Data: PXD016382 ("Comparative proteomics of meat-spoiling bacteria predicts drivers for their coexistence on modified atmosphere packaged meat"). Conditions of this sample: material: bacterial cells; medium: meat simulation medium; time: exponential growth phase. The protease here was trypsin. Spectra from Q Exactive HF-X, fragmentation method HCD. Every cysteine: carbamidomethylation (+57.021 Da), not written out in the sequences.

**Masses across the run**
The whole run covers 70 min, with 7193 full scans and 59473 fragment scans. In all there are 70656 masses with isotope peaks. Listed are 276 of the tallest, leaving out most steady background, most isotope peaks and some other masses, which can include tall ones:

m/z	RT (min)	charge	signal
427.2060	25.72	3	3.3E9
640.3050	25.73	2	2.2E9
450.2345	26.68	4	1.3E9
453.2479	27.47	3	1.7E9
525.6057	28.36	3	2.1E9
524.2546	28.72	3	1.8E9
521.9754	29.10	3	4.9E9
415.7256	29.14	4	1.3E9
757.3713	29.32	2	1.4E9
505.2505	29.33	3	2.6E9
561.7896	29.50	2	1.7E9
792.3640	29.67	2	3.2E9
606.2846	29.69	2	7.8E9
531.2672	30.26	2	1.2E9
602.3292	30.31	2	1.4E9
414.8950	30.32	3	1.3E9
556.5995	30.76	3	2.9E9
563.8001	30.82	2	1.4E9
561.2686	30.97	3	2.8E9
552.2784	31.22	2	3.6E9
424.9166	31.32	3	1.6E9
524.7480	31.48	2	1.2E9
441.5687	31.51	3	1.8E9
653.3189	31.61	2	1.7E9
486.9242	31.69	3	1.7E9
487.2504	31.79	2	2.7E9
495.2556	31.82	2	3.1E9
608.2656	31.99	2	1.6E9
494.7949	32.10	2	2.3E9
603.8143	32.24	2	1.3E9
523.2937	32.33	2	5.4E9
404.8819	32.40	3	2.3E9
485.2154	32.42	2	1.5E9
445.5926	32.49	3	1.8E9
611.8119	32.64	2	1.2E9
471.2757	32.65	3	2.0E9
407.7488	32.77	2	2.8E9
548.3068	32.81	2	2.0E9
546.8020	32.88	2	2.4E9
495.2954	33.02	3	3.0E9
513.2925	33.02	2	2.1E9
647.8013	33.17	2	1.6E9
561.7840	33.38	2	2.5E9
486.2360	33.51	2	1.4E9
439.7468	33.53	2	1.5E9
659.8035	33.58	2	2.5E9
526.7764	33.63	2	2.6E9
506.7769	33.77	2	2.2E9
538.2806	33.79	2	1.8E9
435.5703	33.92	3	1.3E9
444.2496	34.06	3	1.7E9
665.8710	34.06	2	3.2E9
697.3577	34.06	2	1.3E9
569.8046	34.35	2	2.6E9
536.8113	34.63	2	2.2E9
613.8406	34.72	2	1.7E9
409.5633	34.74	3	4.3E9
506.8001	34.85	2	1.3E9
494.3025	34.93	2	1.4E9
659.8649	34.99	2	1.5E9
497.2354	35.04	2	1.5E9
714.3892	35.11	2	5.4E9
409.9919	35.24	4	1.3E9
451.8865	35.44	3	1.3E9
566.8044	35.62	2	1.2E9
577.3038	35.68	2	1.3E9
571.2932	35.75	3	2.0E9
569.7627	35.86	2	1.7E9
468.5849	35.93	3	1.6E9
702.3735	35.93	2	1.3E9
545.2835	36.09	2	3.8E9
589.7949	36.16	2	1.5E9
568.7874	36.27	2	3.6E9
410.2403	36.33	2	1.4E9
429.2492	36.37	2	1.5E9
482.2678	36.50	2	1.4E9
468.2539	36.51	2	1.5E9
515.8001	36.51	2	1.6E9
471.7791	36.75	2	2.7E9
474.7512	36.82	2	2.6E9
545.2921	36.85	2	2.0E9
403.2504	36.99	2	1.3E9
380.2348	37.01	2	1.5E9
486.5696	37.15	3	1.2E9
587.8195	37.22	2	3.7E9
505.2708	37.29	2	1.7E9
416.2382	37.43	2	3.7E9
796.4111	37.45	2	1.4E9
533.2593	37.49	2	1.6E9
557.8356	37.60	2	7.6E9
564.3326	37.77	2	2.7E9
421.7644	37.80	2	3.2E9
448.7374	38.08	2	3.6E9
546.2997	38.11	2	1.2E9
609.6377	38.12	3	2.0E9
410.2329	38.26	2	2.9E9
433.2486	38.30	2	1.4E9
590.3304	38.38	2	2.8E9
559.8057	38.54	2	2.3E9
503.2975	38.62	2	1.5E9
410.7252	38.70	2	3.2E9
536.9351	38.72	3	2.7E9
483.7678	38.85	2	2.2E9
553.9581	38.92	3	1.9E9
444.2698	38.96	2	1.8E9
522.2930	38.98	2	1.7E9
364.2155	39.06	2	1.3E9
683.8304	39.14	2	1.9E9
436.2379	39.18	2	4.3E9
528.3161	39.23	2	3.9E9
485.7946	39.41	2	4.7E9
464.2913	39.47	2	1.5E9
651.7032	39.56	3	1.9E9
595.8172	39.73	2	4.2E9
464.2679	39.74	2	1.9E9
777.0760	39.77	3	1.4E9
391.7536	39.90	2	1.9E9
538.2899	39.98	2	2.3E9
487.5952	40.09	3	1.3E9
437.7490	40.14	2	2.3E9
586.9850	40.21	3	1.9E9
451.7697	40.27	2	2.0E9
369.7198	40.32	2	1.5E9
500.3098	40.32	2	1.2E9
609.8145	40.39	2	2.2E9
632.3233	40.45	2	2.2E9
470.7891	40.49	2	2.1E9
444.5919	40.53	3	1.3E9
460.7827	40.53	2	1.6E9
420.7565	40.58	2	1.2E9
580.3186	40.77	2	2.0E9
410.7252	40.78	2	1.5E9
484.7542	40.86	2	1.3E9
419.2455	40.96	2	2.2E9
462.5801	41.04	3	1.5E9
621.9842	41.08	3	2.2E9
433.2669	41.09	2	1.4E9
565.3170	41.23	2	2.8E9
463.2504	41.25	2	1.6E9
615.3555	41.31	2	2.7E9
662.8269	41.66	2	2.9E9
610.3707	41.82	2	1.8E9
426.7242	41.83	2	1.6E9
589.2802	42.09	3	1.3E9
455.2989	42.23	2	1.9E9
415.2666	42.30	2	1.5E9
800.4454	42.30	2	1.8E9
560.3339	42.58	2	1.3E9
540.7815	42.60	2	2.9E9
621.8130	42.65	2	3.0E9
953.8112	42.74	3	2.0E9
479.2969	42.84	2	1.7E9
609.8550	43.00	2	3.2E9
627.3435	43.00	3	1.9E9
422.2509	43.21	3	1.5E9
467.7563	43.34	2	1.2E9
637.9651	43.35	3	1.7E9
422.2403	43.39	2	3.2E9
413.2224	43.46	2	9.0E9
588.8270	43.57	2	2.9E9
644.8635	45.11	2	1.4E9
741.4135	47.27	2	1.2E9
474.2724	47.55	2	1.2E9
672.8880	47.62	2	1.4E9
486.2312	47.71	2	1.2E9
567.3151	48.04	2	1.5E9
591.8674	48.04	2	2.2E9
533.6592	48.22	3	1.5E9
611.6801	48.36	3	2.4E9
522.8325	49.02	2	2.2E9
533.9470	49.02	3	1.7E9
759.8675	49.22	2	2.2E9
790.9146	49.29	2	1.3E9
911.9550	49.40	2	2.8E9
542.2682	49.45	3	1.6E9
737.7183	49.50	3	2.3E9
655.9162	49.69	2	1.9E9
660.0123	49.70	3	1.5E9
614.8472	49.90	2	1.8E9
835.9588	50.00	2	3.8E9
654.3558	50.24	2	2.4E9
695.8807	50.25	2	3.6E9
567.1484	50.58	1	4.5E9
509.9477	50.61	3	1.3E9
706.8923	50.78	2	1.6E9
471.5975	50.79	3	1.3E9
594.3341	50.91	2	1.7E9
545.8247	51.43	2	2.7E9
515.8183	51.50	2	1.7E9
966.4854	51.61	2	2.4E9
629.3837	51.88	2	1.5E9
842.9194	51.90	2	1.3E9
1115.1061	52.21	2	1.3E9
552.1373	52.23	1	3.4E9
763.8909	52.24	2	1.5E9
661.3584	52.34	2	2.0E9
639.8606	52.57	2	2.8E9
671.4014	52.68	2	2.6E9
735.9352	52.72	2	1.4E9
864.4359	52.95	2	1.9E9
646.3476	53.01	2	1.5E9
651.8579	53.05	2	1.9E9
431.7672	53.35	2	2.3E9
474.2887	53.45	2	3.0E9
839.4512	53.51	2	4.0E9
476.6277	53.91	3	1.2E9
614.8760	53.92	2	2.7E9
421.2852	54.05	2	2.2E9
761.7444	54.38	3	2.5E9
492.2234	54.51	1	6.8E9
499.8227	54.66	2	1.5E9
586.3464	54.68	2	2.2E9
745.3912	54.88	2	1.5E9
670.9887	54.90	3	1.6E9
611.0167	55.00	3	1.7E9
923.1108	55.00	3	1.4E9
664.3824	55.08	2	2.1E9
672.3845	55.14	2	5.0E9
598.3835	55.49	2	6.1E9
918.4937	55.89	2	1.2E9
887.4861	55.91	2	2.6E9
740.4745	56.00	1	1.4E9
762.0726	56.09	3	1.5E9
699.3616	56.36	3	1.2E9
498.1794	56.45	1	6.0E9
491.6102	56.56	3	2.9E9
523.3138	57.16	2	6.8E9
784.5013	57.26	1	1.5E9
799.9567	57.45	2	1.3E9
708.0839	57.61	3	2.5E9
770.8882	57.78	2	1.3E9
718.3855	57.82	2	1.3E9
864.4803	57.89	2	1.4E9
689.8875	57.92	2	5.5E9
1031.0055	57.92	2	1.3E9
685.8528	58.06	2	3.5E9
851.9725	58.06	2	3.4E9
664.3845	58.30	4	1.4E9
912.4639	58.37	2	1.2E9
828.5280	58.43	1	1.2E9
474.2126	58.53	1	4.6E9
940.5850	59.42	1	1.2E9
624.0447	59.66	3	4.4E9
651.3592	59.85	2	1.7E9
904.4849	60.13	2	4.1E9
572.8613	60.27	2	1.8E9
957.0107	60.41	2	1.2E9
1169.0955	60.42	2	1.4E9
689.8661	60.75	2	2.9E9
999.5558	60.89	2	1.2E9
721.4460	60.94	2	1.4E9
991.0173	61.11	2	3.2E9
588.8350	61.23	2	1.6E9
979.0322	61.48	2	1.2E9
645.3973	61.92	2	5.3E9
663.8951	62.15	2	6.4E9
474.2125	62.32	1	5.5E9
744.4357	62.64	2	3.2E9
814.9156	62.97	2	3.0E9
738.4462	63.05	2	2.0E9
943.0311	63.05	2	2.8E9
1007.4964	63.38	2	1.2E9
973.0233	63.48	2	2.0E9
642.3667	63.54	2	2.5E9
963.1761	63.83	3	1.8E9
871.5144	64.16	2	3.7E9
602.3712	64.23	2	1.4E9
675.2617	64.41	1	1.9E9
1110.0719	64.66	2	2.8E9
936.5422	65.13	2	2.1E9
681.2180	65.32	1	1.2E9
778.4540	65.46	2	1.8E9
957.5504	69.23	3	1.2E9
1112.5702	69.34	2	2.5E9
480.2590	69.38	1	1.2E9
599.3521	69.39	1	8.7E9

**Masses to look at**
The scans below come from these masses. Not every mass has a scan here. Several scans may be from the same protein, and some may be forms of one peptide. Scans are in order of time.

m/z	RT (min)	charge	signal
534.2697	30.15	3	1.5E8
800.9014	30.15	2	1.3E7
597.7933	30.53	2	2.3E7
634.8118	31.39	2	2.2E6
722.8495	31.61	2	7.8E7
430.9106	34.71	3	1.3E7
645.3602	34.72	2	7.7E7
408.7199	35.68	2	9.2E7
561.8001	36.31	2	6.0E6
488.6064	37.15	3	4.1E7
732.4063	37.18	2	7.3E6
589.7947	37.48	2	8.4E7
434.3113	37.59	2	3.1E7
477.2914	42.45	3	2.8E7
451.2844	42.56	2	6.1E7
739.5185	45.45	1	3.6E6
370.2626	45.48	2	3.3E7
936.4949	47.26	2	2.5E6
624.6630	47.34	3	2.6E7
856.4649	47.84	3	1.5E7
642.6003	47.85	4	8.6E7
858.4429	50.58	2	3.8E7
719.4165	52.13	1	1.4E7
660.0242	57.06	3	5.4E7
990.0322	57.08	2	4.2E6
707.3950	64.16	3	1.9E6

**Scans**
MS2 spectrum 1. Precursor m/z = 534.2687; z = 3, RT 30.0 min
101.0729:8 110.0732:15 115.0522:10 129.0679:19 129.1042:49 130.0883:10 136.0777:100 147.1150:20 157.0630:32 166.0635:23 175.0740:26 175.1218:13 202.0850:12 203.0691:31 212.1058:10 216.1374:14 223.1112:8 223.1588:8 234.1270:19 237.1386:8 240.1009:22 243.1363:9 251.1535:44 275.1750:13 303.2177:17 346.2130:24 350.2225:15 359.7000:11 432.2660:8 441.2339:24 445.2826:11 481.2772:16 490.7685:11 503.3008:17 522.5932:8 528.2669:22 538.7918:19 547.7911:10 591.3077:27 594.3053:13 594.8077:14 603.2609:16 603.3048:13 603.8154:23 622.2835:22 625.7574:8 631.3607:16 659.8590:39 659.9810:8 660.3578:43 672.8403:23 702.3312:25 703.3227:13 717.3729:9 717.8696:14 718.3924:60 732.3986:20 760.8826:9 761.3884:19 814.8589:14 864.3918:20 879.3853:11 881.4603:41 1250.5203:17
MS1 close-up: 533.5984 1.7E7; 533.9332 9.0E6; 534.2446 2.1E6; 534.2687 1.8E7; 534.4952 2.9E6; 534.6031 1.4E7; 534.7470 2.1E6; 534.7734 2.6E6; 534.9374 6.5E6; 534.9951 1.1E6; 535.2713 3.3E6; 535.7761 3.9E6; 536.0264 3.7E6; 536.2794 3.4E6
Marked peaks: imm. Y (136.0777), y6 (718.3924), y7 (881.4603), y10 2+ (591.3077), b6-H2O (702.3312), y7 2+ (441.2339), y11 2+ (672.8403), p-H2O 3+ (528.2669), b2-NH3 (240.1009), y2 (303.2177), y4 (503.3008), y5 (631.3607), b5-H2O (603.2609), y1 (175.1218), y6 2+ (359.7000), y8 2+ (490.7685), y9 2+ (547.7911), y3 (432.2660), a1 (101.0729)
Best candidate: QQYSNVYSQAEKR - high
Protein: ATP-dependent protease ATPase subunit HslU (hslU, A0AAW8RD43)

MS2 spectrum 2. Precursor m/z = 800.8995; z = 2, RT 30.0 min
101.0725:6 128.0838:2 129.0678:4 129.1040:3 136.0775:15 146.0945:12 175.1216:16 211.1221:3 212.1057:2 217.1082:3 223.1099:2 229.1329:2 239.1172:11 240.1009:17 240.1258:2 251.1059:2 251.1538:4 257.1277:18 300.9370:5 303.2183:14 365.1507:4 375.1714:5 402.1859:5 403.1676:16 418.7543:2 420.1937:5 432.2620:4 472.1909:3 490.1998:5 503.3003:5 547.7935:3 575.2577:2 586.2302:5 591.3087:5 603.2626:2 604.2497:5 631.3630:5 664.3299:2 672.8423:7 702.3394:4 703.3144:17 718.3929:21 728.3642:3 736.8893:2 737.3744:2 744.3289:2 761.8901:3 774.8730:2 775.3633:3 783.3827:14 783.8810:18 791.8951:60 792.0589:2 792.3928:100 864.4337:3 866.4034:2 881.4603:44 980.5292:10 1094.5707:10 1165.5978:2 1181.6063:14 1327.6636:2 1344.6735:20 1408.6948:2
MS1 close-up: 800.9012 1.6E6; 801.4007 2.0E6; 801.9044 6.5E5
The same neutral mass as scan 1, in a different charge state and at about the same time. Shared peaks include scan 1's y3, y4, y5, y6, y7, y9 2+, y10 2+ and y11 2+.
Marked peaks: p-NH3 2+ (792.3928), p-H2O 2+ (791.8951), y7 (881.4603), y6 (718.3929), y11 (1344.6735), b2 (257.1277), b2-NH3 (240.1009), b6-NH3 (703.3144), b3-NH3 (403.1676), y1 (175.1216), imm. Y (136.0775), y2 (303.2183), y10 (1181.6063), b2-H2O (239.1172), y8 (980.5292), y9 (1094.5707), y11 2+ (672.8423), a1 (101.0725), b3 (420.1937), y4 (503.3003), b5-NH3 (604.2497), b4-NH3 (490.1998), b3-H2O (402.1859), y10 2+ (591.3087), y5 (631.3630), y3 (432.2620), int(YSN) (365.1507), y12-NH3 2+ (728.3642), y7-NH3 (864.4337), y9 2+ (547.7935), int(YS) (251.1059), a2 (229.1329), int(YS-CO) (223.1099), b5-H2O (603.2626), y11-NH3 2+ (664.3299)
Best candidate: QQYSNVYSQAEKR - high
Protein: ATP-dependent protease ATPase subunit HslU (hslU, A0AAW8RD43)

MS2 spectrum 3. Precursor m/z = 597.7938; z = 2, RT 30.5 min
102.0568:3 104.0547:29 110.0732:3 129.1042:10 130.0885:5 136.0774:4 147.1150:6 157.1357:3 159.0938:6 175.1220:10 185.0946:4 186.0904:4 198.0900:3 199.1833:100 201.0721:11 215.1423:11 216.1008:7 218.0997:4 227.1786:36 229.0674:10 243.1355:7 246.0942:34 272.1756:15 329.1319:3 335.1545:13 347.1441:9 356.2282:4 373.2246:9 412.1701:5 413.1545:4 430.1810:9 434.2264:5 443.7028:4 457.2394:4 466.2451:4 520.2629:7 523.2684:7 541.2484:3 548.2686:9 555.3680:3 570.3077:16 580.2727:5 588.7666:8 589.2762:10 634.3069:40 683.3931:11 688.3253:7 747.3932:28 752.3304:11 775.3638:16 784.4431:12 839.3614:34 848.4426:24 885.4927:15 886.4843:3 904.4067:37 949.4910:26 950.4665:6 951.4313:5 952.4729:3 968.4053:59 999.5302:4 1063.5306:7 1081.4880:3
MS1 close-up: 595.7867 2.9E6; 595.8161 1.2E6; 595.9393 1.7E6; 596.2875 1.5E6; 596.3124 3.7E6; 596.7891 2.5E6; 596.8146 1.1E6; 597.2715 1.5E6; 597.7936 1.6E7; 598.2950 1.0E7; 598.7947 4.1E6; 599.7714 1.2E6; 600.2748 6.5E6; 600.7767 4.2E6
Marked peaks: y5 (634.3069), b2 (246.0942), imm. M (104.0547), y6 (747.3932), y8 (949.4910), y7 (848.4426), y5-CH4SO (570.3077), y2 (272.1756), y8-CH4SO (885.4927), y7-CH4SO (784.4431), y6-CH4SO (683.3931), y1 (175.1220), b2-NH3 (229.0674), p-NH3 2+ (589.2762), b3 (347.1441), b4-H2O (430.1810), y3 (373.2246), y9 (1063.5306), y9-H2O 2+ (523.2684), y4 (520.2629), a2 (218.0997), y9-CH4SO (999.5302), y8-H2O 2+ (466.2451), b3-H2O (329.1319)
Best candidate: MNTTINM(+15.99)TPR - high
Protein: ATP-dependent protease ATPase subunit HslU (hslU, A0AAW8RD43)

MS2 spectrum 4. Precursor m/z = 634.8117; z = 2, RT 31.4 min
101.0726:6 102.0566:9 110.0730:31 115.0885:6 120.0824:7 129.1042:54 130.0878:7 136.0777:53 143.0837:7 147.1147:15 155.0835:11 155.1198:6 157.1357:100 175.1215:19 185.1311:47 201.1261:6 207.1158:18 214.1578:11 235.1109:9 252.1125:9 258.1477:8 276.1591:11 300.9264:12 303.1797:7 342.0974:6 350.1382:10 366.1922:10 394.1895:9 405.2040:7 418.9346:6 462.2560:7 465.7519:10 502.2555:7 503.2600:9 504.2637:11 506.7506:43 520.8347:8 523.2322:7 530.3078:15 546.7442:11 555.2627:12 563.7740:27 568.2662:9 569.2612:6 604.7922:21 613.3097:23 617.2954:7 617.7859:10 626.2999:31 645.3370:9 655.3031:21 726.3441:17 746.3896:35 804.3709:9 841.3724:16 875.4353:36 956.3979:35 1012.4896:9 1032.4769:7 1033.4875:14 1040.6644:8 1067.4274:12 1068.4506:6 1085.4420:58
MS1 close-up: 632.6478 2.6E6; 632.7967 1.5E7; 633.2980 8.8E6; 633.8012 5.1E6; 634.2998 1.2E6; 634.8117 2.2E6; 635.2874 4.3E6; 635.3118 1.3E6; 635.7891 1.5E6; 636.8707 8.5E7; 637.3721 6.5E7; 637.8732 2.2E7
Marked peaks: y9 2+ (506.7506), y8 (875.4353), y7 (746.3896), p-NH3 2+ (626.2999), imm. H (110.0730), y10 2+ (563.7740), y1 (175.1215), y5 (530.3078), y10-NH3 2+ (555.2627), a3 (366.1922), y9 (1012.4896), imm. E (102.0566), b3 (394.1895), y6 (645.3370), y3 (303.1797), b4 (523.2322), b1 (143.0837), a1 (115.0885)
Best candidate: (+43.01)-VNHETDNIGAR - fairly high
Protein: ATP-dependent protease ATPase subunit HslU (hslU, A0AAW8RD43)

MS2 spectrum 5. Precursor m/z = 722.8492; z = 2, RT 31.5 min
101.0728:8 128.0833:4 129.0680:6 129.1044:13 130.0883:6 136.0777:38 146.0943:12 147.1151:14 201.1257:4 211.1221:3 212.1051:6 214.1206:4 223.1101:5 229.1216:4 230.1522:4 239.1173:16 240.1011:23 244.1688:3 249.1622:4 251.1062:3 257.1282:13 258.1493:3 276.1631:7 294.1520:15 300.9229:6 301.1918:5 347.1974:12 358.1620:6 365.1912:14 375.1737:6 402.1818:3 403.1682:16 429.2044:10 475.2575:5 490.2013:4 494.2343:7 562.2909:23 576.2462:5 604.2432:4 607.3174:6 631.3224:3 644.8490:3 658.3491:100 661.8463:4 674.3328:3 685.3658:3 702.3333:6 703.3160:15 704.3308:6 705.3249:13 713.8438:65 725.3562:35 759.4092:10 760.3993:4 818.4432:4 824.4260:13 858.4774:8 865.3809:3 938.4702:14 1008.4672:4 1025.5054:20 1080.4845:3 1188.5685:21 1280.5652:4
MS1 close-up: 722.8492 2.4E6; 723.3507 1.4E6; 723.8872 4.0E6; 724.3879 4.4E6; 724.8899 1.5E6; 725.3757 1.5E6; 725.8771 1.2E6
Compared with scan 1, the neutral mass is about 156.10 Da lighter. Shifted by that mass: that scan's y2 to 147.1151 (y1 here), y4 to 347.1974 (y3 here), y5 to 475.2575 (y4 here), y6 to 562.2909 (y5 here), y7 to 725.3562 (y6 here).
Marked peaks: p-H2O 2+ (713.8438), imm. Y (136.0777), y6 (725.3562), b2-NH3 (240.1011), y5 (562.2909), y10 (1188.5685), y9 (1025.5054), b2-H2O (239.1173), b3-NH3 (403.1682), b6-NH3 (703.3160), y8 (938.4702), y1 (147.1151), b2 (257.1282), y1-H2O (129.1044), y7 (824.4260), y3 (347.1974), a1 (101.0728), b6-H2O (702.3333), y1-NH3 (130.0883), y4 (475.2575), int(YS-CO) (223.1101), b4-NH3 (490.2013), b5-NH3 (604.2432), int(NV) (214.1206), b11-H2O (1280.5652), y2-H2O (258.1493), b3-H2O (402.1818), int(YS) (251.1062), b9-H2O (1080.4845)
Best candidate: QQYSNVYSQAEK - high
Protein: ATP-dependent protease ATPase subunit HslU (hslU, A0AAW8RD43)

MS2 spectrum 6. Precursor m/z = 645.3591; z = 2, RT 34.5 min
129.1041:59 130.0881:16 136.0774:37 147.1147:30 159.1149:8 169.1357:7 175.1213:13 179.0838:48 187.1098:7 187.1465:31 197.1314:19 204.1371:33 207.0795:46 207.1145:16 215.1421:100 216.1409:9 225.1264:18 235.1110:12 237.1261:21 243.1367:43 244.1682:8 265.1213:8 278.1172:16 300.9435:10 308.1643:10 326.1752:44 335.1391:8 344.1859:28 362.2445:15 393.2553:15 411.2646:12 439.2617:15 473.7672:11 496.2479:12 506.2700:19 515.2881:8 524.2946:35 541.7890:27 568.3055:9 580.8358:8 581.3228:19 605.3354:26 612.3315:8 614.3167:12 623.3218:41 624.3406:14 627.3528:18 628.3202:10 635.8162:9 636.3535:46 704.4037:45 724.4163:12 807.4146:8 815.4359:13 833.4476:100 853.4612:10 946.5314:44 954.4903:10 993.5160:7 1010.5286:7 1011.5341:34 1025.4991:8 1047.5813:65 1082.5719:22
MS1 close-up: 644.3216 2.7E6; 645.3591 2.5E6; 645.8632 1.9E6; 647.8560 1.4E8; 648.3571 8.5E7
Marked peaks: a2 (215.1421), y7 (833.4476), y9 (1047.5813), y1-H2O (129.1041), p-H2O 2+ (636.3535), y6 (704.4037), y8 (946.5314), b3-H2O (326.1752), b2 (243.1367), y9 2+ (524.2946), y1 (147.1147), b3 (344.1859), y5 (605.3354), b2-H2O (225.1264), y1-NH3 (130.0881), b4-H2O (439.2617), y3 (362.2445), y7-H2O (815.4359), y8 2+ (473.7672), b5-H2O (568.3055), y9-H2O 2+ (515.2881), y10 2+ (580.8358)
Best candidate: ELTIEVNESKK - high
Protein: ATP-dependent protease ATPase subunit HslU (hslU, A0AAW8RD43)

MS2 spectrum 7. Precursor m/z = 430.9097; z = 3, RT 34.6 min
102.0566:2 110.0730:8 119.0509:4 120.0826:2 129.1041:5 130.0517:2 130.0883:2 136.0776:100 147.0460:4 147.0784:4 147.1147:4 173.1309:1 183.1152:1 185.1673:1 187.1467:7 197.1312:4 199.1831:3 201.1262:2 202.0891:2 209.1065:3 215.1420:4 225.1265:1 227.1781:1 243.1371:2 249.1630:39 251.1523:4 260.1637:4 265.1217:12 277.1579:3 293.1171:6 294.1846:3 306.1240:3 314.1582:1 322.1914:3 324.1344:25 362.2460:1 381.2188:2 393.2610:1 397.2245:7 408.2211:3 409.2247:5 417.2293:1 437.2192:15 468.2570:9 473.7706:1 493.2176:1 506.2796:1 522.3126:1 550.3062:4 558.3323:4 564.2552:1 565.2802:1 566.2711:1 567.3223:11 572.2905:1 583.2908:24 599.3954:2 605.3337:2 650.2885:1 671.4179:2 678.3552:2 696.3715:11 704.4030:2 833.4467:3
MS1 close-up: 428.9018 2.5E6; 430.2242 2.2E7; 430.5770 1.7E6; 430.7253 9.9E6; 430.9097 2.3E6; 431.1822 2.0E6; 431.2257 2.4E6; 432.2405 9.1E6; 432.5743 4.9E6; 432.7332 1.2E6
Marked peaks: y1-H2O (129.1041), a2 (215.1420), y1 (147.1147), y7 (833.4467), y7-H2O 2+ (408.2211), y1-NH3 (130.0883), a1 (102.0566), y5 (605.3337), y6 (704.4030), b2 (243.1371), y8 2+ (473.7706), y3 (362.2460), y7 2+ (417.2293), b2-H2O (225.1265)
Best candidate: ELTIEVNESKK at M+1 - fairly high
Protein: ATP-dependent protease ATPase subunit HslU (hslU, A0AAW8RD43)

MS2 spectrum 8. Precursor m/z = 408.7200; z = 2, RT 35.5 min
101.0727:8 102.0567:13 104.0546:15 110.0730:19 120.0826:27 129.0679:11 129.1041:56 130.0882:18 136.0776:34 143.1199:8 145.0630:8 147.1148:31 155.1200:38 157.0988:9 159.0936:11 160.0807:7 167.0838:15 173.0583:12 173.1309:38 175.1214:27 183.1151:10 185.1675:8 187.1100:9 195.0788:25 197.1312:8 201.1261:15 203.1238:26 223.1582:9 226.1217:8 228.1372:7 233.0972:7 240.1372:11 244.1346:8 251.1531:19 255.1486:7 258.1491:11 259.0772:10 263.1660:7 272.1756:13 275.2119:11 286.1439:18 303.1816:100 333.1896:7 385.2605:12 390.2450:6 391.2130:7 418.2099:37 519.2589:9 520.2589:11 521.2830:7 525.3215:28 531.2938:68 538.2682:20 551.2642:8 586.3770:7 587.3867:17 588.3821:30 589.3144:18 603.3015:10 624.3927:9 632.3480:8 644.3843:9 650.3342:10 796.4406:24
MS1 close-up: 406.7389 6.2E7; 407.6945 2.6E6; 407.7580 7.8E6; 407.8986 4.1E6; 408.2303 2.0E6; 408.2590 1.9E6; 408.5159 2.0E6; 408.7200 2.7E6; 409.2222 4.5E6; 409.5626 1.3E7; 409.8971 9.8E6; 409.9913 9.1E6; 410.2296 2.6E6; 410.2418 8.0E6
Marked peaks: y2 (303.1816), y4 (531.2938), y3 (418.2099), y1 (175.1214), b3 (286.1439), b2 (173.0583), a3 (258.1491), y5 (644.3843), imm. Q (101.0727), a2 (145.0630)
Best candidate: DGLLDQR - high
Protein: ATP-dependent protease ATPase subunit HslU (hslU, A0AAW8RD43)

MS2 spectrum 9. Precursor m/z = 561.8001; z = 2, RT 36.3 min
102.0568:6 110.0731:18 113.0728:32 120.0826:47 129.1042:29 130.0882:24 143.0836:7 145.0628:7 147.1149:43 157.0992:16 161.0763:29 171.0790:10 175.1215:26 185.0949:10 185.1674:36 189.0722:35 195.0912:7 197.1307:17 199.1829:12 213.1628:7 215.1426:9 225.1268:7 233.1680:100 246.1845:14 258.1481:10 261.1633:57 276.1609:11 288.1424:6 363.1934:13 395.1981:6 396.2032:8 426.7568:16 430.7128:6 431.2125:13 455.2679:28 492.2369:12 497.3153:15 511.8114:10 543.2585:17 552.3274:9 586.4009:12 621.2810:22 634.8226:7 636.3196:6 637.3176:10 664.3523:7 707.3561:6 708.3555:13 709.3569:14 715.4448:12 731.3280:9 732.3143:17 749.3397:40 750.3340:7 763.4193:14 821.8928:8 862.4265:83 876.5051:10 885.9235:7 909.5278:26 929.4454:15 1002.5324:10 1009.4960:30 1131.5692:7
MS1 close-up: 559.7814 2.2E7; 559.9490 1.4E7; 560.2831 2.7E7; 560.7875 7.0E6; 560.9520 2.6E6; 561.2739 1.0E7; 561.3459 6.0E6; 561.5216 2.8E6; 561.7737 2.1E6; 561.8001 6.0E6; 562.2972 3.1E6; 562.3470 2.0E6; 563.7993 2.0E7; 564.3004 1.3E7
Marked peaks: a2 (233.1680), y7 (862.4265), b2 (261.1633), imm. F (120.0826), y1 (147.1149), y6 (749.3397), y8 (1009.4960), y1-H2O (129.1042), y1-NH3 (130.0882), y5 (621.2810), y6-NH3 (732.3143), y3 (363.1934), y4 (492.2369), y2 (276.1609), y2-H2O (258.1481), y6-H2O (731.3280), imm. E (102.0568)
Best candidate: IFIQEESEK - fairly high
Protein: ATP-dependent protease ATPase subunit HslU (hslU, A0AAW8RD43)
Likely interfering peptide: VIGHEGIGIVK (2+, m/z 561.35): b2 (213.1628), y2 (246.1845), y6 (586.4009), y7 (715.4448), b8 (763.4193), b9 (876.5051), y9 (909.5278)

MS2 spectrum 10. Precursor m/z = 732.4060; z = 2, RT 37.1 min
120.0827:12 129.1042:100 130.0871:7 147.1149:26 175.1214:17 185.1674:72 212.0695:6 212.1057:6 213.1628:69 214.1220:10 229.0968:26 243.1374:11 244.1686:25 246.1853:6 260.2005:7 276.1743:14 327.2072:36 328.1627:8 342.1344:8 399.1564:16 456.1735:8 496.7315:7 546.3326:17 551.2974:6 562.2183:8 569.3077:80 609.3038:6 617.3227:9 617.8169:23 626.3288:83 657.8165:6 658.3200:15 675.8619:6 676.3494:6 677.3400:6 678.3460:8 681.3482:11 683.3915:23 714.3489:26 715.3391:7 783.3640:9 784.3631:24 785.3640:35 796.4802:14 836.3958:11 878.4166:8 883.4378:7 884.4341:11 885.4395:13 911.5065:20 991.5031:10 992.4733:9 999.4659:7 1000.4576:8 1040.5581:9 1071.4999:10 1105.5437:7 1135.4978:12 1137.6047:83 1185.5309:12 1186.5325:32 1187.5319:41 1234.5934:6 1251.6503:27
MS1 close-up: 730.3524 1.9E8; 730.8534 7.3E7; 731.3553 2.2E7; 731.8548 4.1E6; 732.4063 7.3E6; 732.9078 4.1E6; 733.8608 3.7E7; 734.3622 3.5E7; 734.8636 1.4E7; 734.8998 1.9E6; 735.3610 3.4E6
Marked peaks: y1-H2O (129.1042), y11 2+ (626.3288), y10 (1137.6047), y10 2+ (569.3077), a2 (185.1674), b2 (213.1628), b3 (327.2072), y11 (1251.6503), y1 (147.1149), y6 (683.3915), y11-NH3 2+ (617.8169), y8 (911.5065), y5 (546.3326), y7 (796.4802), int(VN) (214.1220), y11-H2O 2+ (617.3227), y9 (1040.5581), int(PED) (342.1344), y2 (260.2005), y1-NH3 (130.0871), y12 2+ (675.8619), int(NP) (212.1057)
Best candidate: LVNPEDIHSQAIK - high
Protein: ATP-dependent protease ATPase subunit HslU (hslU, A0AAW8RD43)

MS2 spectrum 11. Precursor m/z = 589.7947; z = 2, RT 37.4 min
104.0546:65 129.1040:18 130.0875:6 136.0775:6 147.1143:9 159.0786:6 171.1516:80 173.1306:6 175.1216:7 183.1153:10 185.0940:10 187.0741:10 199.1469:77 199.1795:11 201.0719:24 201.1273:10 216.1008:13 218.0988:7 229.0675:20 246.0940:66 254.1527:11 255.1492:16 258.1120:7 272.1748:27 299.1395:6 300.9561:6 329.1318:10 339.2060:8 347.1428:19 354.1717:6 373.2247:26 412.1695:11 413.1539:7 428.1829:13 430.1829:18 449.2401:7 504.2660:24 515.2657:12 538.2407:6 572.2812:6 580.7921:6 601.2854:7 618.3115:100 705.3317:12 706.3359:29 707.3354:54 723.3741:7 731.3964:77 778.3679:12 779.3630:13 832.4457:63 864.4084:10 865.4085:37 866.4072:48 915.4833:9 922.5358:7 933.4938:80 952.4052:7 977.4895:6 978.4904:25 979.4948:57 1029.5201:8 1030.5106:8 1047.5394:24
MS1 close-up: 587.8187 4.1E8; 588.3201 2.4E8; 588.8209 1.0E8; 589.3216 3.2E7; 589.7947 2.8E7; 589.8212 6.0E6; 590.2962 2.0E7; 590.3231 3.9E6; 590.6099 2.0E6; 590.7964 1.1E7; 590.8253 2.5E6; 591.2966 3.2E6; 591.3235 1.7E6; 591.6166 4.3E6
Against scan 3, this peptide measures about 16.00 Da lighter. Recurring here: that scan's b2, b3, y1, y2 and y3. Moved by the same mass: that scan's y4 to 504.2660, y5 to 618.3115, y6 to 731.3964, y7 to 832.4457, y8 to 933.4938.
Marked peaks: y5 (618.3115), y8 (933.4938), y6 (731.3964), b2 (246.0940), imm. M (104.0546), y7 (832.4457), y2 (272.1748), y3 (373.2247), y4 (504.2660), y9 (1047.5394), b2-NH3 (229.0675), b3 (347.1428), b4-H2O (430.1829), y2-NH3 (255.1492), int(NT) (216.1008), y9-H2O 2+ (515.2657), b3-H2O (329.1318), y8-H2O (915.4833), y9-H2O (1029.5201), y9-NH3 (1030.5106), y1 (175.1216), a2 (218.0988), y5-NH3 (601.2854), p-H2O 2+ (580.7921)
Best candidate: MNTTINMTPR - high
Protein: ATP-dependent protease ATPase subunit HslU (hslU, A0AAW8RD43)

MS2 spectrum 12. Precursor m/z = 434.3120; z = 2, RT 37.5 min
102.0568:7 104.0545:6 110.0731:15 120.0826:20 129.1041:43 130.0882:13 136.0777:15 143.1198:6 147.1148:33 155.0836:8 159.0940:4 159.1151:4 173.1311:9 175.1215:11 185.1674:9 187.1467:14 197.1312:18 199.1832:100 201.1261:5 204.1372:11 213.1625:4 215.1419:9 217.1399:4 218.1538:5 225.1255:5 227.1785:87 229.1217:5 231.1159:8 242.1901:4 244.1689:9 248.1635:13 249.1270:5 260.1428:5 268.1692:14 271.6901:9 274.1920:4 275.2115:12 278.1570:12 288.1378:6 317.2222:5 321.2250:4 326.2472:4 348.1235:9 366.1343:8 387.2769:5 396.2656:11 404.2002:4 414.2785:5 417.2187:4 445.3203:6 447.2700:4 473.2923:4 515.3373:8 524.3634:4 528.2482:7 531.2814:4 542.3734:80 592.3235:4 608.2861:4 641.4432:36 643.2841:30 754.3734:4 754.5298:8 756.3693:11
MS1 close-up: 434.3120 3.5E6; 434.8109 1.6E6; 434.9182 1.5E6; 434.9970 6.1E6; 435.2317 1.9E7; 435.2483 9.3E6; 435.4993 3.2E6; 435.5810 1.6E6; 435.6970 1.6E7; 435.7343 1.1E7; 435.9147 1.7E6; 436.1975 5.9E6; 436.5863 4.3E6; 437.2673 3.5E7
Marked peaks: a2 (199.1832), b2 (227.1785), y5 (542.3734), y1-H2O (129.1041), y6 (641.4432), y1 (147.1148), int(VP) (197.1312), int(PGI) (268.1692), y1-NH3 (130.0882), y2 (275.2115), int(PGIK) (396.2656), int(LV-CO) (185.1674), y5 2+ (271.6901), y7 (754.5298), int(PG) (155.0836), y4 (445.3203), int(LV) (213.1625), y6 2+ (321.2250), int(IK) (242.1901), b3 (326.2472)
Best candidate: LLVPGIKK - high
Protein: ATP-dependent protease ATPase subunit HslU (hslU, A0AAW8RD43)

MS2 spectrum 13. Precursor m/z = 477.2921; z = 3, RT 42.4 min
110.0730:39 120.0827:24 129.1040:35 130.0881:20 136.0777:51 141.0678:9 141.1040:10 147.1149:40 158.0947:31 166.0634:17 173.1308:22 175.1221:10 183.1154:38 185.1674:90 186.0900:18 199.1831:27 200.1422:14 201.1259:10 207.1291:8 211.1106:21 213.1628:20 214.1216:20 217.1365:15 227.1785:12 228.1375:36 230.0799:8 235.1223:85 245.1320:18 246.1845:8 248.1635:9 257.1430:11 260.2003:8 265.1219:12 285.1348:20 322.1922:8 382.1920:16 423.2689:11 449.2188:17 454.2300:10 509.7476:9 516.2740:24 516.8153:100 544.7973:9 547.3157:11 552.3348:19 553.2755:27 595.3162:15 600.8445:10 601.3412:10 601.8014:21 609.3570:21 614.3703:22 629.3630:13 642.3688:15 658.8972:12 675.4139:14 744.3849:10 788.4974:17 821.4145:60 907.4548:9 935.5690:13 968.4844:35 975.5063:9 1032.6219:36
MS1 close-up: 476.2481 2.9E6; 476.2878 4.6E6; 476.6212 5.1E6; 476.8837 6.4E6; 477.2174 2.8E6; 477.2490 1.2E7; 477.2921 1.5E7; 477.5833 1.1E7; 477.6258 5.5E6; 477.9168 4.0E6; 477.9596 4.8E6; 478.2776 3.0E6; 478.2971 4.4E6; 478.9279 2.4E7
Marked peaks: y9 2+ (516.8153), a2 (185.1674), y1 (147.1149), y9 (1032.6219), y1-H2O (129.1040), imm. F (120.0827), a6 (614.3703), y11 2+ (609.3570), b2 (213.1628), y1-NH3 (130.0881), y10 2+ (552.3348), y7 (788.4974), b6 (642.3688), y6 (675.4139), y8 (935.5690), y12 2+ (658.8972), y5 (547.3157), y11-NH3 2+ M+1 (601.3412), y11-NH3 2+ (600.8445), y2 (248.1635)
Best candidate: IVNAPFIKVEATK - high
Protein: ATP-dependent protease ATPase subunit HslU (hslU, A0AAW8RD43)
Likely interfering peptide: LNPHFPEGDYLK (3+, m/z 477.25): b2 (228.1375), y2 (260.2003), y3 (423.2689), y5 (595.3162), y7 (821.4145), y8 (968.4844)

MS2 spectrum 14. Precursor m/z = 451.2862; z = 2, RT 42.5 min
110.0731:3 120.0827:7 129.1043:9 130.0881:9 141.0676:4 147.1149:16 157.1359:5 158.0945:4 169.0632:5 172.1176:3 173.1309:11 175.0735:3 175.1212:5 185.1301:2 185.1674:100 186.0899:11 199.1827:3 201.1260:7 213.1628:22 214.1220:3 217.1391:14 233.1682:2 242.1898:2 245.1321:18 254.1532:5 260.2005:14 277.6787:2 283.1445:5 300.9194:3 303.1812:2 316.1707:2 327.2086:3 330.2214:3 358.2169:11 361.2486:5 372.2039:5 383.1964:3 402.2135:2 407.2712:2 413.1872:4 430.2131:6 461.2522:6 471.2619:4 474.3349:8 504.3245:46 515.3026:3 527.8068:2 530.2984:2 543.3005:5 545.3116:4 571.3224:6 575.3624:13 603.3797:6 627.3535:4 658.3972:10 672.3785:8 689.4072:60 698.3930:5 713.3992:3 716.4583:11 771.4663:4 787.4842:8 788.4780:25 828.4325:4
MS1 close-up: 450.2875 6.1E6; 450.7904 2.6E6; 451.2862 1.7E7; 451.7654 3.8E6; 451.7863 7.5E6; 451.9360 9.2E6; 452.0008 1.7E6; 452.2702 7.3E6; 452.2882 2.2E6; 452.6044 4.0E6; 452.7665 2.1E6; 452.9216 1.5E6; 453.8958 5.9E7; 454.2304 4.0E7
Relative to scan 13, this peptide measures about 528.30 Da lighter. Recurring here: that scan's b2 and y1. Moved by the same mass: scan 13's y7 to 260.2005 (y2 here), y8 to 407.2712 (y3 here), y9 to 504.3245 (y4 here).
Marked peaks: a2 (185.1674), y6 (689.4072), y4 (504.3245), y7 (788.4780), b2 (213.1628), int(PF) (245.1321), y1 (147.1149), y2 (260.2005), y5 (575.3624), int(NA) (186.0899), int(PFI) (358.2169), y1-H2O (129.1043), y1-NH3 (130.0881), y6-NH3 (672.3785), imm. F (120.0827), int(NAPF) (430.2131), int(NAP) (283.1445), int(NA-CO) (158.0945), b3 (327.2086), int(VN) (214.1220), y3 (407.2712), int(APF) (316.1707), y2-H2O (242.1898)
Best candidate: IVNAPFIK - high
Protein: ATP-dependent protease ATPase subunit HslU (hslU, A0AAW8RD43)

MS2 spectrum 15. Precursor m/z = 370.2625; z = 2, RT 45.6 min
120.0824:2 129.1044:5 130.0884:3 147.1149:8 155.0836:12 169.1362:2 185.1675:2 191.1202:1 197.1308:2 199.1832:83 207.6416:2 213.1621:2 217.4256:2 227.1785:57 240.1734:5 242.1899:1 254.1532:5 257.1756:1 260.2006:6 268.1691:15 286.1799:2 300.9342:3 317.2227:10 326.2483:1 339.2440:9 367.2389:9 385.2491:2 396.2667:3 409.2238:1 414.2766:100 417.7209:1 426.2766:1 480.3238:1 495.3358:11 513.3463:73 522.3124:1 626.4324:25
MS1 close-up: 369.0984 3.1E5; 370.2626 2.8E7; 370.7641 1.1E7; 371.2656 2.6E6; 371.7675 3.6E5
Against scan 12, the neutral mass is about 128.10 Da lighter. Recurring here: that scan's b2, b3 and y1. Moved by the same mass, divided by the ion's charge: that scan's y4 to 317.2227 (y3 here), y5 to 414.2766 (y4 here), y5 2+ to 207.6416 (y4 2+ here), y6 to 513.3463 (y5 here), y6 2+ to 257.1756 (y5 2+ here).
Marked peaks: y4 (414.2766), a2 (199.1832), y5 (513.3463), b2 (227.1785), y6 (626.4324), int(PGI) (268.1691), int(PG) (155.0836), y3 (317.2227), int(LVPG) (367.2389), y1 (147.1149), y2 (260.2006), int(VPG) (254.1532), y1-H2O (129.1044), y4-H2O (396.2667), y1-NH3 (130.0884), int(LV-CO) (185.1675), y4 2+ (207.6416), int(VP) (197.1308), int(LV) (213.1621), int(VP-CO) (169.1362), b3 (326.2483), b5 (480.3238), y2-H2O (242.1899), y5 2+ (257.1756)
Best candidate: LLVPGIK - high
Protein: ATP-dependent protease ATPase subunit HslU (hslU, A0AAW8RD43)

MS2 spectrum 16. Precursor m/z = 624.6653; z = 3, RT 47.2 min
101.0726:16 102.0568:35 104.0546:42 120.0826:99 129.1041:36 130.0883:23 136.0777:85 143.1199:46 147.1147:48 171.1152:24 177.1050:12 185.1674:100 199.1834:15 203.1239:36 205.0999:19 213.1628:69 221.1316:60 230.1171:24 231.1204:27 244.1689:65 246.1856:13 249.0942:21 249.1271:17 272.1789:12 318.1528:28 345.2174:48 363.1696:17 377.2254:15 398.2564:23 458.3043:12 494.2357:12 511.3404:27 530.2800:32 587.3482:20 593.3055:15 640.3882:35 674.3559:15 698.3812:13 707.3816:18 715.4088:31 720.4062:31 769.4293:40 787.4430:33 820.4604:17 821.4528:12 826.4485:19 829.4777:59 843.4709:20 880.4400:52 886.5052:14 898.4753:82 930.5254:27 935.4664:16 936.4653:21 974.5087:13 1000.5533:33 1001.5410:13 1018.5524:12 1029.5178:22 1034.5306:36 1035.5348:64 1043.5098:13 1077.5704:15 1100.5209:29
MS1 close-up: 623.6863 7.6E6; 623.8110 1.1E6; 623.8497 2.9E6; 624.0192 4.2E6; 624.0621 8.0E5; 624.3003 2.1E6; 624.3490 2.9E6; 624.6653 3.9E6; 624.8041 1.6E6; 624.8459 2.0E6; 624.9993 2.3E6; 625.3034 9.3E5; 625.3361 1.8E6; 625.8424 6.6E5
Marked peaks: b7 (898.4753), y2 (244.1689), y3 (345.2174), y1 (147.1147), imm. M (104.0546), b6 (769.4293), y1-H2O (129.1041), b5 (640.3882), imm. E (102.0568), y6 (715.4088), b4 (511.3404), y1-NH3 (130.0883), b3 (398.2564), b8 (1029.5178), y7 (843.4709), y5 (587.3482), y7-NH3 (826.4485), imm. Q (101.0726), y8 (974.5087), y6-NH3 (698.3812), y4 (458.3043)
Best candidate: RLQLEEEMQQEITPK - high
Protein: ATP-dependent protease ATPase subunit HslU (hslU, A0AAW8RD43)
Likely interfering peptide: FGYCTEIMVK (2+, m/z 624.30): b2 (205.0999), y2 (246.1856), y3 (377.2254), y6 (720.4062), y7 (880.4400), y8 (1043.5098), y9 (1100.5209)

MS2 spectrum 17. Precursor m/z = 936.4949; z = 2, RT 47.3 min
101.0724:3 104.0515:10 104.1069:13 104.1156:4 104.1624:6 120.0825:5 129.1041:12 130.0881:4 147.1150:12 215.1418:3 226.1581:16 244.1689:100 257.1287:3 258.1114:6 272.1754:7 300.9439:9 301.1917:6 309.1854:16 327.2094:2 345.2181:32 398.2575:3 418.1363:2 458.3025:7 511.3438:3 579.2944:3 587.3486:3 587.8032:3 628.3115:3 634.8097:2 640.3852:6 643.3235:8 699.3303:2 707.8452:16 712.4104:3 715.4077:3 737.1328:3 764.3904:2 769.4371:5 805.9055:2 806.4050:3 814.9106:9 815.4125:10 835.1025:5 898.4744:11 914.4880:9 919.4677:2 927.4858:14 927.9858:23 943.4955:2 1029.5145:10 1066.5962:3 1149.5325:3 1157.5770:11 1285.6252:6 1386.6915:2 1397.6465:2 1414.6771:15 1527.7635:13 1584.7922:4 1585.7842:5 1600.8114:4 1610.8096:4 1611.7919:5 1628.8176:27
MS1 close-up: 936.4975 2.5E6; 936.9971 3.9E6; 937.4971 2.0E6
Same neutral mass as scan 16, at another charge and at about the same time. The peaks in common include that scan's b7, b8, y1, y2, y3, y4, y5 and y6.
Marked peaks: y2 (244.1689), y3 (345.2181), b13 (1628.8176), p-NH3 2+ (927.9858), b11 2+ (707.8452), y2-H2O (226.1581), b11 (1414.6771), p-H2O 2+ (927.4858), b12 (1527.7635), y1 (147.1150), y1-H2O (129.1041), b7 (898.4744), b9 (1157.5770), imm. M (104.0515), b8 (1029.5145), b13 2+ M+1 (815.4125), b13 2+ (814.9106), b10 2+ (643.3235), y4 (458.3025), b10 (1285.6252), b5 (640.3852), int(QE) (258.1114), y13-H2O M+1 (1585.7842), b13-NH3 (1611.7919), b6 (769.4371), b13-H2O (1610.8096), a13 (1600.8114), y13-H2O (1584.7922), y1-NH3 (130.0881), imm. Q (101.0724), b9 2+ (579.2944), b13-NH3 2+ (806.4050), y5 (587.3486), b4 (511.3438), int(QQ) (257.1287), int(IT) (215.1418), y6 (715.4077), b3 (398.2575), b12 2+ (764.3904), a11 (1386.6915), b11-NH3 2+ (699.3303), b13-H2O 2+ (805.9055), y3-H2O (327.2094), b10-NH3 2+ (634.8097), b11-NH3 (1397.6465)
Best candidate: RLQLEEEMQQEITPK - high
Protein: ATP-dependent protease ATPase subunit HslU (hslU, A0AAW8RD43)

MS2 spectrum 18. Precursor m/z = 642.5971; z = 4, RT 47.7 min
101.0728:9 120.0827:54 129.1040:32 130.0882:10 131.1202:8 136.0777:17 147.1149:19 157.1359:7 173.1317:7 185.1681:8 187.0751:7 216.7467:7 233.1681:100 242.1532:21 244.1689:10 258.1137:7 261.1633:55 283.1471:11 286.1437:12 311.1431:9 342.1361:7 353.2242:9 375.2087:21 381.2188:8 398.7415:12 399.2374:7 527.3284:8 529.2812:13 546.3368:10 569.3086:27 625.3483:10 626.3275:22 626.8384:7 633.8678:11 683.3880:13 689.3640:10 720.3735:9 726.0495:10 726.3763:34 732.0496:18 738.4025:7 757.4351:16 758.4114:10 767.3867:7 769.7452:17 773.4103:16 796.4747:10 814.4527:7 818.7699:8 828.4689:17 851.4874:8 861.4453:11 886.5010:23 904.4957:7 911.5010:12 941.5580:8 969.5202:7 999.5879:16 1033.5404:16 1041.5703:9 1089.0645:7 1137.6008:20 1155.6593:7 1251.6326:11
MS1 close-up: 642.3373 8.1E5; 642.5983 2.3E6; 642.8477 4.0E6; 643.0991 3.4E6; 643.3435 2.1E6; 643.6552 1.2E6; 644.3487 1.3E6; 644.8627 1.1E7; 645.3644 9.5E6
Compared with scan 10, this peptide measures about 1103.56 Da heavier. Shared peaks include that scan's y5, y6, y7, y8, y10, y10 2+, y11 and y11 2+.
Marked peaks: a2 (233.1681), b2 (261.1633), imm. F (120.0827), y1-H2O (129.1040), y10 2+ (569.3086), y11 2+ (626.3275), int(IQ) (242.1532), y10 (1137.6008), y1 (147.1149), y19 3+ (732.0496), y20 3+ (769.7452), y18 2+ (1033.5404), y6 (683.3880), y8 (911.5010), y7 2+ (398.7415), y11 (1251.6326), y5 (546.3368), y1-NH3 (130.0882), y18 3+ (689.3640), y7 (796.4747), imm. Q (101.0728), y21 3+ (818.7699), y19-NH3 2+ (1089.0645), int(QE) (258.1137), y16 2+ (904.4957), int(PED) (342.1361)
Best candidate: IFIQEESEKLVNPEDIHSQAIK - high
Protein: ATP-dependent protease ATPase subunit HslU (hslU, A0AAW8RD43)

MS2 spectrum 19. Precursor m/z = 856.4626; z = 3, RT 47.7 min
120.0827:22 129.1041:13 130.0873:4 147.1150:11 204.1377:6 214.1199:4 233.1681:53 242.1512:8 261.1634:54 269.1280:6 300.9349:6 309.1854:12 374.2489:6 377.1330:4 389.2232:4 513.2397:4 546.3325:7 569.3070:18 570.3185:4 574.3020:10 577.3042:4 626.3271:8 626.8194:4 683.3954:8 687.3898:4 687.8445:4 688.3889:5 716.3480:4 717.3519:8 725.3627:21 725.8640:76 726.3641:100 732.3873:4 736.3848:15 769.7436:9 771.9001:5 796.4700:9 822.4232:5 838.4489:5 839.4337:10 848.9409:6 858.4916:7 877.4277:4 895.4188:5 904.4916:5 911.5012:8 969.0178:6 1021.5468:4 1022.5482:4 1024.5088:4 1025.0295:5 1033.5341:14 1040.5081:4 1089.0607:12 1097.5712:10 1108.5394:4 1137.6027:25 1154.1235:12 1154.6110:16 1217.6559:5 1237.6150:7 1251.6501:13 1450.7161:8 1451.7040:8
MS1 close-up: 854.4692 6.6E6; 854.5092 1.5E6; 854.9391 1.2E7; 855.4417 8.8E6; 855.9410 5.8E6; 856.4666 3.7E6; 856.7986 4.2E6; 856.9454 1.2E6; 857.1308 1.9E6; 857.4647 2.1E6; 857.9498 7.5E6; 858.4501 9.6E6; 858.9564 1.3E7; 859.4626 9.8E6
Same neutral mass as scan 18, in a different charge state and at about the same time. The peaks in common include that scan's y8, y10, y10 2+, y11, y11 2+, y16 2+, y18 2+ and y20 3+.
Marked peaks: b2 (261.1634), a2 (233.1681), y10 (1137.6027), imm. F (120.0827), y10 2+ (569.3070), y18 2+ (1033.5341), y11 (1251.6501), y1-H2O (129.1041), y20 2+ (1154.1235), y19-NH3 2+ (1089.0607), y1 (147.1150), y19 2+ (1097.5712), y20 3+ (769.7436), y7 (796.4700), y11 2+ (626.3271), y8 (911.5012), y6 (683.3954), int(IQ) (242.1512), y5 (546.3325), b3 (374.2489), y17 2+ (969.0178), y18-NH3 2+ (1025.0295), y16 2+ (904.4916), b10 (1217.6559), int(VN) (214.1199), int(FIQ) (389.2232), y9-H2O (1022.5482), y1-NH3 (130.0873)
Best candidate: IFIQEESEKLVNPEDIHSQAIK - high
Protein: ATP-dependent protease ATPase subunit HslU (hslU, A0AAW8RD43)

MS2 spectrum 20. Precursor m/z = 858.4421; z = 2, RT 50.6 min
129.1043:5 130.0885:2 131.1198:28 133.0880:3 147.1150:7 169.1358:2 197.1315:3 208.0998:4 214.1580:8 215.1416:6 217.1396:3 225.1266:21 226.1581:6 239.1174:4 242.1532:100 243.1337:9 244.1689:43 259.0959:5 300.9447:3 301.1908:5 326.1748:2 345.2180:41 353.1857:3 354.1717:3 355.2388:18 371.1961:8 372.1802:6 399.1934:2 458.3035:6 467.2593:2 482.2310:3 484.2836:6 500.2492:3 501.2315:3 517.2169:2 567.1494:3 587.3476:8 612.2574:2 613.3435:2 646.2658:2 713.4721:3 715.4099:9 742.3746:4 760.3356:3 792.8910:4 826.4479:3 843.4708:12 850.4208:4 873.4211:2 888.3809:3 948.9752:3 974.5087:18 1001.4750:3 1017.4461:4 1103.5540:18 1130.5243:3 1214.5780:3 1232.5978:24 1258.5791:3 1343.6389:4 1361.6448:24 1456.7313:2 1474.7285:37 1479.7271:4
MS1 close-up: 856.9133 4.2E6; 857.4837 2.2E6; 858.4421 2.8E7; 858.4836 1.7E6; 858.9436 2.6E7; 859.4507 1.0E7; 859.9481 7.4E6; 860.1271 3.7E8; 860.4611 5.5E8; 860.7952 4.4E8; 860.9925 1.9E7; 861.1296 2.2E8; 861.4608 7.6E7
Against scan 16, the neutral mass is about 156.10 Da lighter. Recurring here: scan 16's y1, y2, y3, y4, y5, y6, y7 and y8. Moved by the same mass: that scan's b3 to 242.1532 (b2 here), b4 to 355.2388 (b3 here), b5 to 484.2836 (b4 here), b7 to 742.3746 (b6 here), b8 to 873.4211 (b7 here).
Marked peaks: b2 (242.1532), y2 (244.1689), y3 (345.2180), y12 (1474.7285), y10 (1232.5978), y11 (1361.6448), b2-NH3 (225.1266), y8 (974.5087), y9 (1103.5540), b3 (355.2388), y7 (843.4708), y6 (715.4099), a2 (214.1580), int(QLE) (371.1961), y5 (587.3476), y1 (147.1150), int(LEE) (372.1802), int(IT) (215.1416), y4 (458.3035), b4 (484.2836), y2-H2O (226.1581), int(EE) (259.0959), y1-H2O (129.1043), y13-H2O 2+ (792.8910), y11-H2O (1343.6389), b6 (742.3746), y7-NH3 (826.4479), y10-H2O (1214.5780), int(LEE-H2O) (354.1717), b8 (1001.4750), b10 (1258.5791), int(IT-H2O) (197.1315), int(QLE-H2O) (353.1857), y1-NH3 (130.0885), b7 (873.4211), b4-NH3 (467.2593), y12-H2O (1456.7313), int(EMQQ) (517.2169)
Best candidate: LQLEEEMQQEITPK - high
Protein: ATP-dependent protease ATPase subunit HslU (hslU, A0AAW8RD43)

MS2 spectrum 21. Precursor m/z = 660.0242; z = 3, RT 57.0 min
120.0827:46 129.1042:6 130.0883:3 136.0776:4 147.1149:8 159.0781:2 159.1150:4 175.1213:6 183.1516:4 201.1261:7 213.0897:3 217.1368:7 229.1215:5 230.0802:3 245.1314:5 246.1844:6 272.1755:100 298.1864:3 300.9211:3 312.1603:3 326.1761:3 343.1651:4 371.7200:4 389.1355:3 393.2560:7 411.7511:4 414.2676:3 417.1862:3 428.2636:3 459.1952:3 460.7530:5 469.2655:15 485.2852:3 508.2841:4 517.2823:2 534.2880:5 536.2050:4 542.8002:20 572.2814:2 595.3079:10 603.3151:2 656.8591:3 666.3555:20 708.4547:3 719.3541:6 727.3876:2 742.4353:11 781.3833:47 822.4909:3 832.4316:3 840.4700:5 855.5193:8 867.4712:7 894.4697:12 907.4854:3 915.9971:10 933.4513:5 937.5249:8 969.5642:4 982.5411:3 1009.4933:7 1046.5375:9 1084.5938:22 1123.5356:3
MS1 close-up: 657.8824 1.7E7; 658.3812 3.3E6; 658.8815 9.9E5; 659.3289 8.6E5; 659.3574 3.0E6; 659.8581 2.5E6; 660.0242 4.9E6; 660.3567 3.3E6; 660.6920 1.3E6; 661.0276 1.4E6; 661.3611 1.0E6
Marked peaks: y7 (781.3833), imm. F (120.0827), b9 (1084.5938), b9 2+ (542.8002), y6 (666.3555), y8 (894.4697), b6 (742.4353), y16 2+ (915.9971), y1 (147.1149), b7 (855.5193), int(VE-CO) (201.1261), a2 (217.1368), y3 (393.2560), y15 2+ (867.4712), y9 (1009.4933), y1-H2O (129.1042), y2 (246.1844), int(VE) (229.1215), b2 (245.1314), b9-NH3 2+ (534.2880), y4 (508.2841), int(LND) (343.1651), b6 2+ (371.7200), b8 (969.5642), int(PIRVEL) (708.4547), y16-NH3 2+ (907.4854), int(DASD) (389.1355), y1-NH3 (130.0883), b11 2+ (656.8591), int(ND) (230.0802), y10 (1123.5356), b8 2+ (485.2852), b7 2+ (428.2636), int(AS) (159.0781)
Best candidate: FPIRVELNDLDASDFVK - high
Protein: ATP-dependent protease ATPase subunit HslU (hslU, A0AAW8RD43)

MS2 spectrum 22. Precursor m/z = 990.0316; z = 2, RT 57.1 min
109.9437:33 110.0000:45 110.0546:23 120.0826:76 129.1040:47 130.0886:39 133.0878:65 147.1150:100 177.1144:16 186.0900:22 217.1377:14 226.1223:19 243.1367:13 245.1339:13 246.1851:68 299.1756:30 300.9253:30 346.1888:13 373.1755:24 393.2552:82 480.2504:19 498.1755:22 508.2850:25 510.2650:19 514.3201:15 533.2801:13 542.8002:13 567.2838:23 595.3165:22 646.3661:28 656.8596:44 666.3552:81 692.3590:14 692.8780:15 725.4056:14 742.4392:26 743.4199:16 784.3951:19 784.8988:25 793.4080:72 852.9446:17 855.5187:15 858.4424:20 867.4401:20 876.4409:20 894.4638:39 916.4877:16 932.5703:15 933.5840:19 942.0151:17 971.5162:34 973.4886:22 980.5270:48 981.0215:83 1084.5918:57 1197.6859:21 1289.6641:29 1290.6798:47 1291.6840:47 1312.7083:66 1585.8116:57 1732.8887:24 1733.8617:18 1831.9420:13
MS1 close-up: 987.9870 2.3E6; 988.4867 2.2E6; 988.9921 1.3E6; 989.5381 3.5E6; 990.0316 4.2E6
Marked peaks: y1 (147.1150), p-NH3 2+ (981.0215), y3 (393.2552), y6 (666.3552), imm. F (120.0826), b14 2+ (793.4080), y2 (246.1851), b11 (1312.7083), b14 (1585.8116), b9 (1084.5918), p-H2O 2+ (980.5270), y1-H2O (129.1040), b11 2+ (656.8596), y8 (894.4638), y1-NH3 (130.0886), b6 (742.4392), y4 (508.2850), b14-NH3 2+ (784.8988), b15 (1732.8887), y5 (595.3165), b10 (1197.6859), b14-H2O 2+ (784.3951), b16 2+ (916.4877), b7 (855.5187), b4 (514.3201), b6-NH3 (725.4056), a2 (217.1377), b9 2+ (542.8002), b16 (1831.9420), int(EL) (243.1367), b2 (245.1339)
Best candidate: FPIRVELNDLDASDFVK at M+1 - fairly high
Protein: ATP-dependent protease ATPase subunit HslU (hslU, A0AAW8RD43)

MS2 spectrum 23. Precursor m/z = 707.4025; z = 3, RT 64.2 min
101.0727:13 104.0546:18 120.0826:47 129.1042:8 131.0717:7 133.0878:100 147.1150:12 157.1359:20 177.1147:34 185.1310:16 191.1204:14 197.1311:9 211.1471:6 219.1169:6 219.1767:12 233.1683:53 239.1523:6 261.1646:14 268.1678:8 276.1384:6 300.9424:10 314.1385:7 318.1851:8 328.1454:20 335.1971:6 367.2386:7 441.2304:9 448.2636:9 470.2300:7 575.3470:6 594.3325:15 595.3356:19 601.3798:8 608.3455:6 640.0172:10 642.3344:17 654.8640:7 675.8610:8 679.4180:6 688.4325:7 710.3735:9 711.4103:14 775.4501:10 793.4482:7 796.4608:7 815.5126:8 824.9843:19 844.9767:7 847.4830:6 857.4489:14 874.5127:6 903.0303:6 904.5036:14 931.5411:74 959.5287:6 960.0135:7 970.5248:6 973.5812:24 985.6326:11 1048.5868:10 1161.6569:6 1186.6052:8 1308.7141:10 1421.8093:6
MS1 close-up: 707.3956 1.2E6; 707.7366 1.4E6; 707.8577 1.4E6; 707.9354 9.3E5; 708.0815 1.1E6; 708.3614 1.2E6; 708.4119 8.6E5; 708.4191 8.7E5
Marked peaks: a9 (931.5411), imm. F (120.0826), a2 (157.1359), b2 (185.1310), y16 2+ (904.5036), y12 2+ (711.4103), imm. Q (101.0727), y1 (147.1150), y11 (1308.7141), y1-H2O (129.1042), y17-NH3 2+ (960.0135), y11 2+ (654.8640), y14 2+ (796.4608), y12 (1421.8093), b9 (959.5287), y10 (1161.6569), y3 (335.1971)
Best candidate: LAQN(+0.98)TGIIFIDEIDKITSK - low / LAQNTGIIFIDEIDKITSK at M+1 - very low
The extra dalton could be deamidation or an isotope peak.
Protein: ATP-dependent protease ATPase subunit HslU (hslU, A0AAW8RD43), if the peptide is right

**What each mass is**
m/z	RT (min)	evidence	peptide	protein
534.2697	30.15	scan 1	QQYSNVYSQAEKR	hslU
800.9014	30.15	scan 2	QQYSNVYSQAEKR	hslU
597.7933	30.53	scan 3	MNTTINM(+15.99)TPR	hslU
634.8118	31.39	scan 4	(+43.01)-VNHETDNIGAR	hslU
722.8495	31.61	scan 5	QQYSNVYSQAEK	hslU
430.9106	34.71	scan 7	ELTIEVNESKK at M+1	hslU
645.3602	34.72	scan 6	ELTIEVNESKK	hslU
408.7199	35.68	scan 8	DGLLDQR	hslU
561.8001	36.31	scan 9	IFIQEESEK	hslU
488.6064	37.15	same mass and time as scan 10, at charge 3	LVNPEDIHSQAIK	hslU
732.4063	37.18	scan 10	LVNPEDIHSQAIK	hslU
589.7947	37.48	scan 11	MNTTINMTPR	hslU
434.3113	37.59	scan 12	LLVPGIKK	hslU
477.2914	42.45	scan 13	IVNAPFIKVEATK	hslU
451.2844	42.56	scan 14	IVNAPFIK	hslU
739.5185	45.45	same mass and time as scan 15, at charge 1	LLVPGIK	hslU
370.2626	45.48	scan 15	LLVPGIK	hslU
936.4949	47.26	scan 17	RLQLEEEMQQEITPK	hslU
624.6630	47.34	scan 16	RLQLEEEMQQEITPK	hslU
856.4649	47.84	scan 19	IFIQEESEKLVNPEDIHSQAIK	hslU
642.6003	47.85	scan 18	IFIQEESEKLVNPEDIHSQAIK	hslU
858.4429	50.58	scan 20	LQLEEEMQQEITPK	hslU
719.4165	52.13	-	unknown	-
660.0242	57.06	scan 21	FPIRVELNDLDASDFVK	hslU
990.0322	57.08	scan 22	FPIRVELNDLDASDFVK at M+1	hslU
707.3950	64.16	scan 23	LAQN(+0.98)TGIIFIDEIDKITSK (uncertain)	hslU, if the peptide is right

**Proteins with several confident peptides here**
- Scans 1, 2, 3, 4, 5, 6, 7, 8, 9, 10, 11, 12, 13, 14, 15, 16, 17, 18, 19, 20, 21 and 22: 16 peptides of ATP-dependent protease ATPase subunit HslU (hslU, A0AAW8RD43). These scans cover residues 1-10, 40-54, 76-88, 117-129, 137-144, 195-212, 254-275, 355-371 and 412-422 of its 472 residues. Scan 23 may belong here too.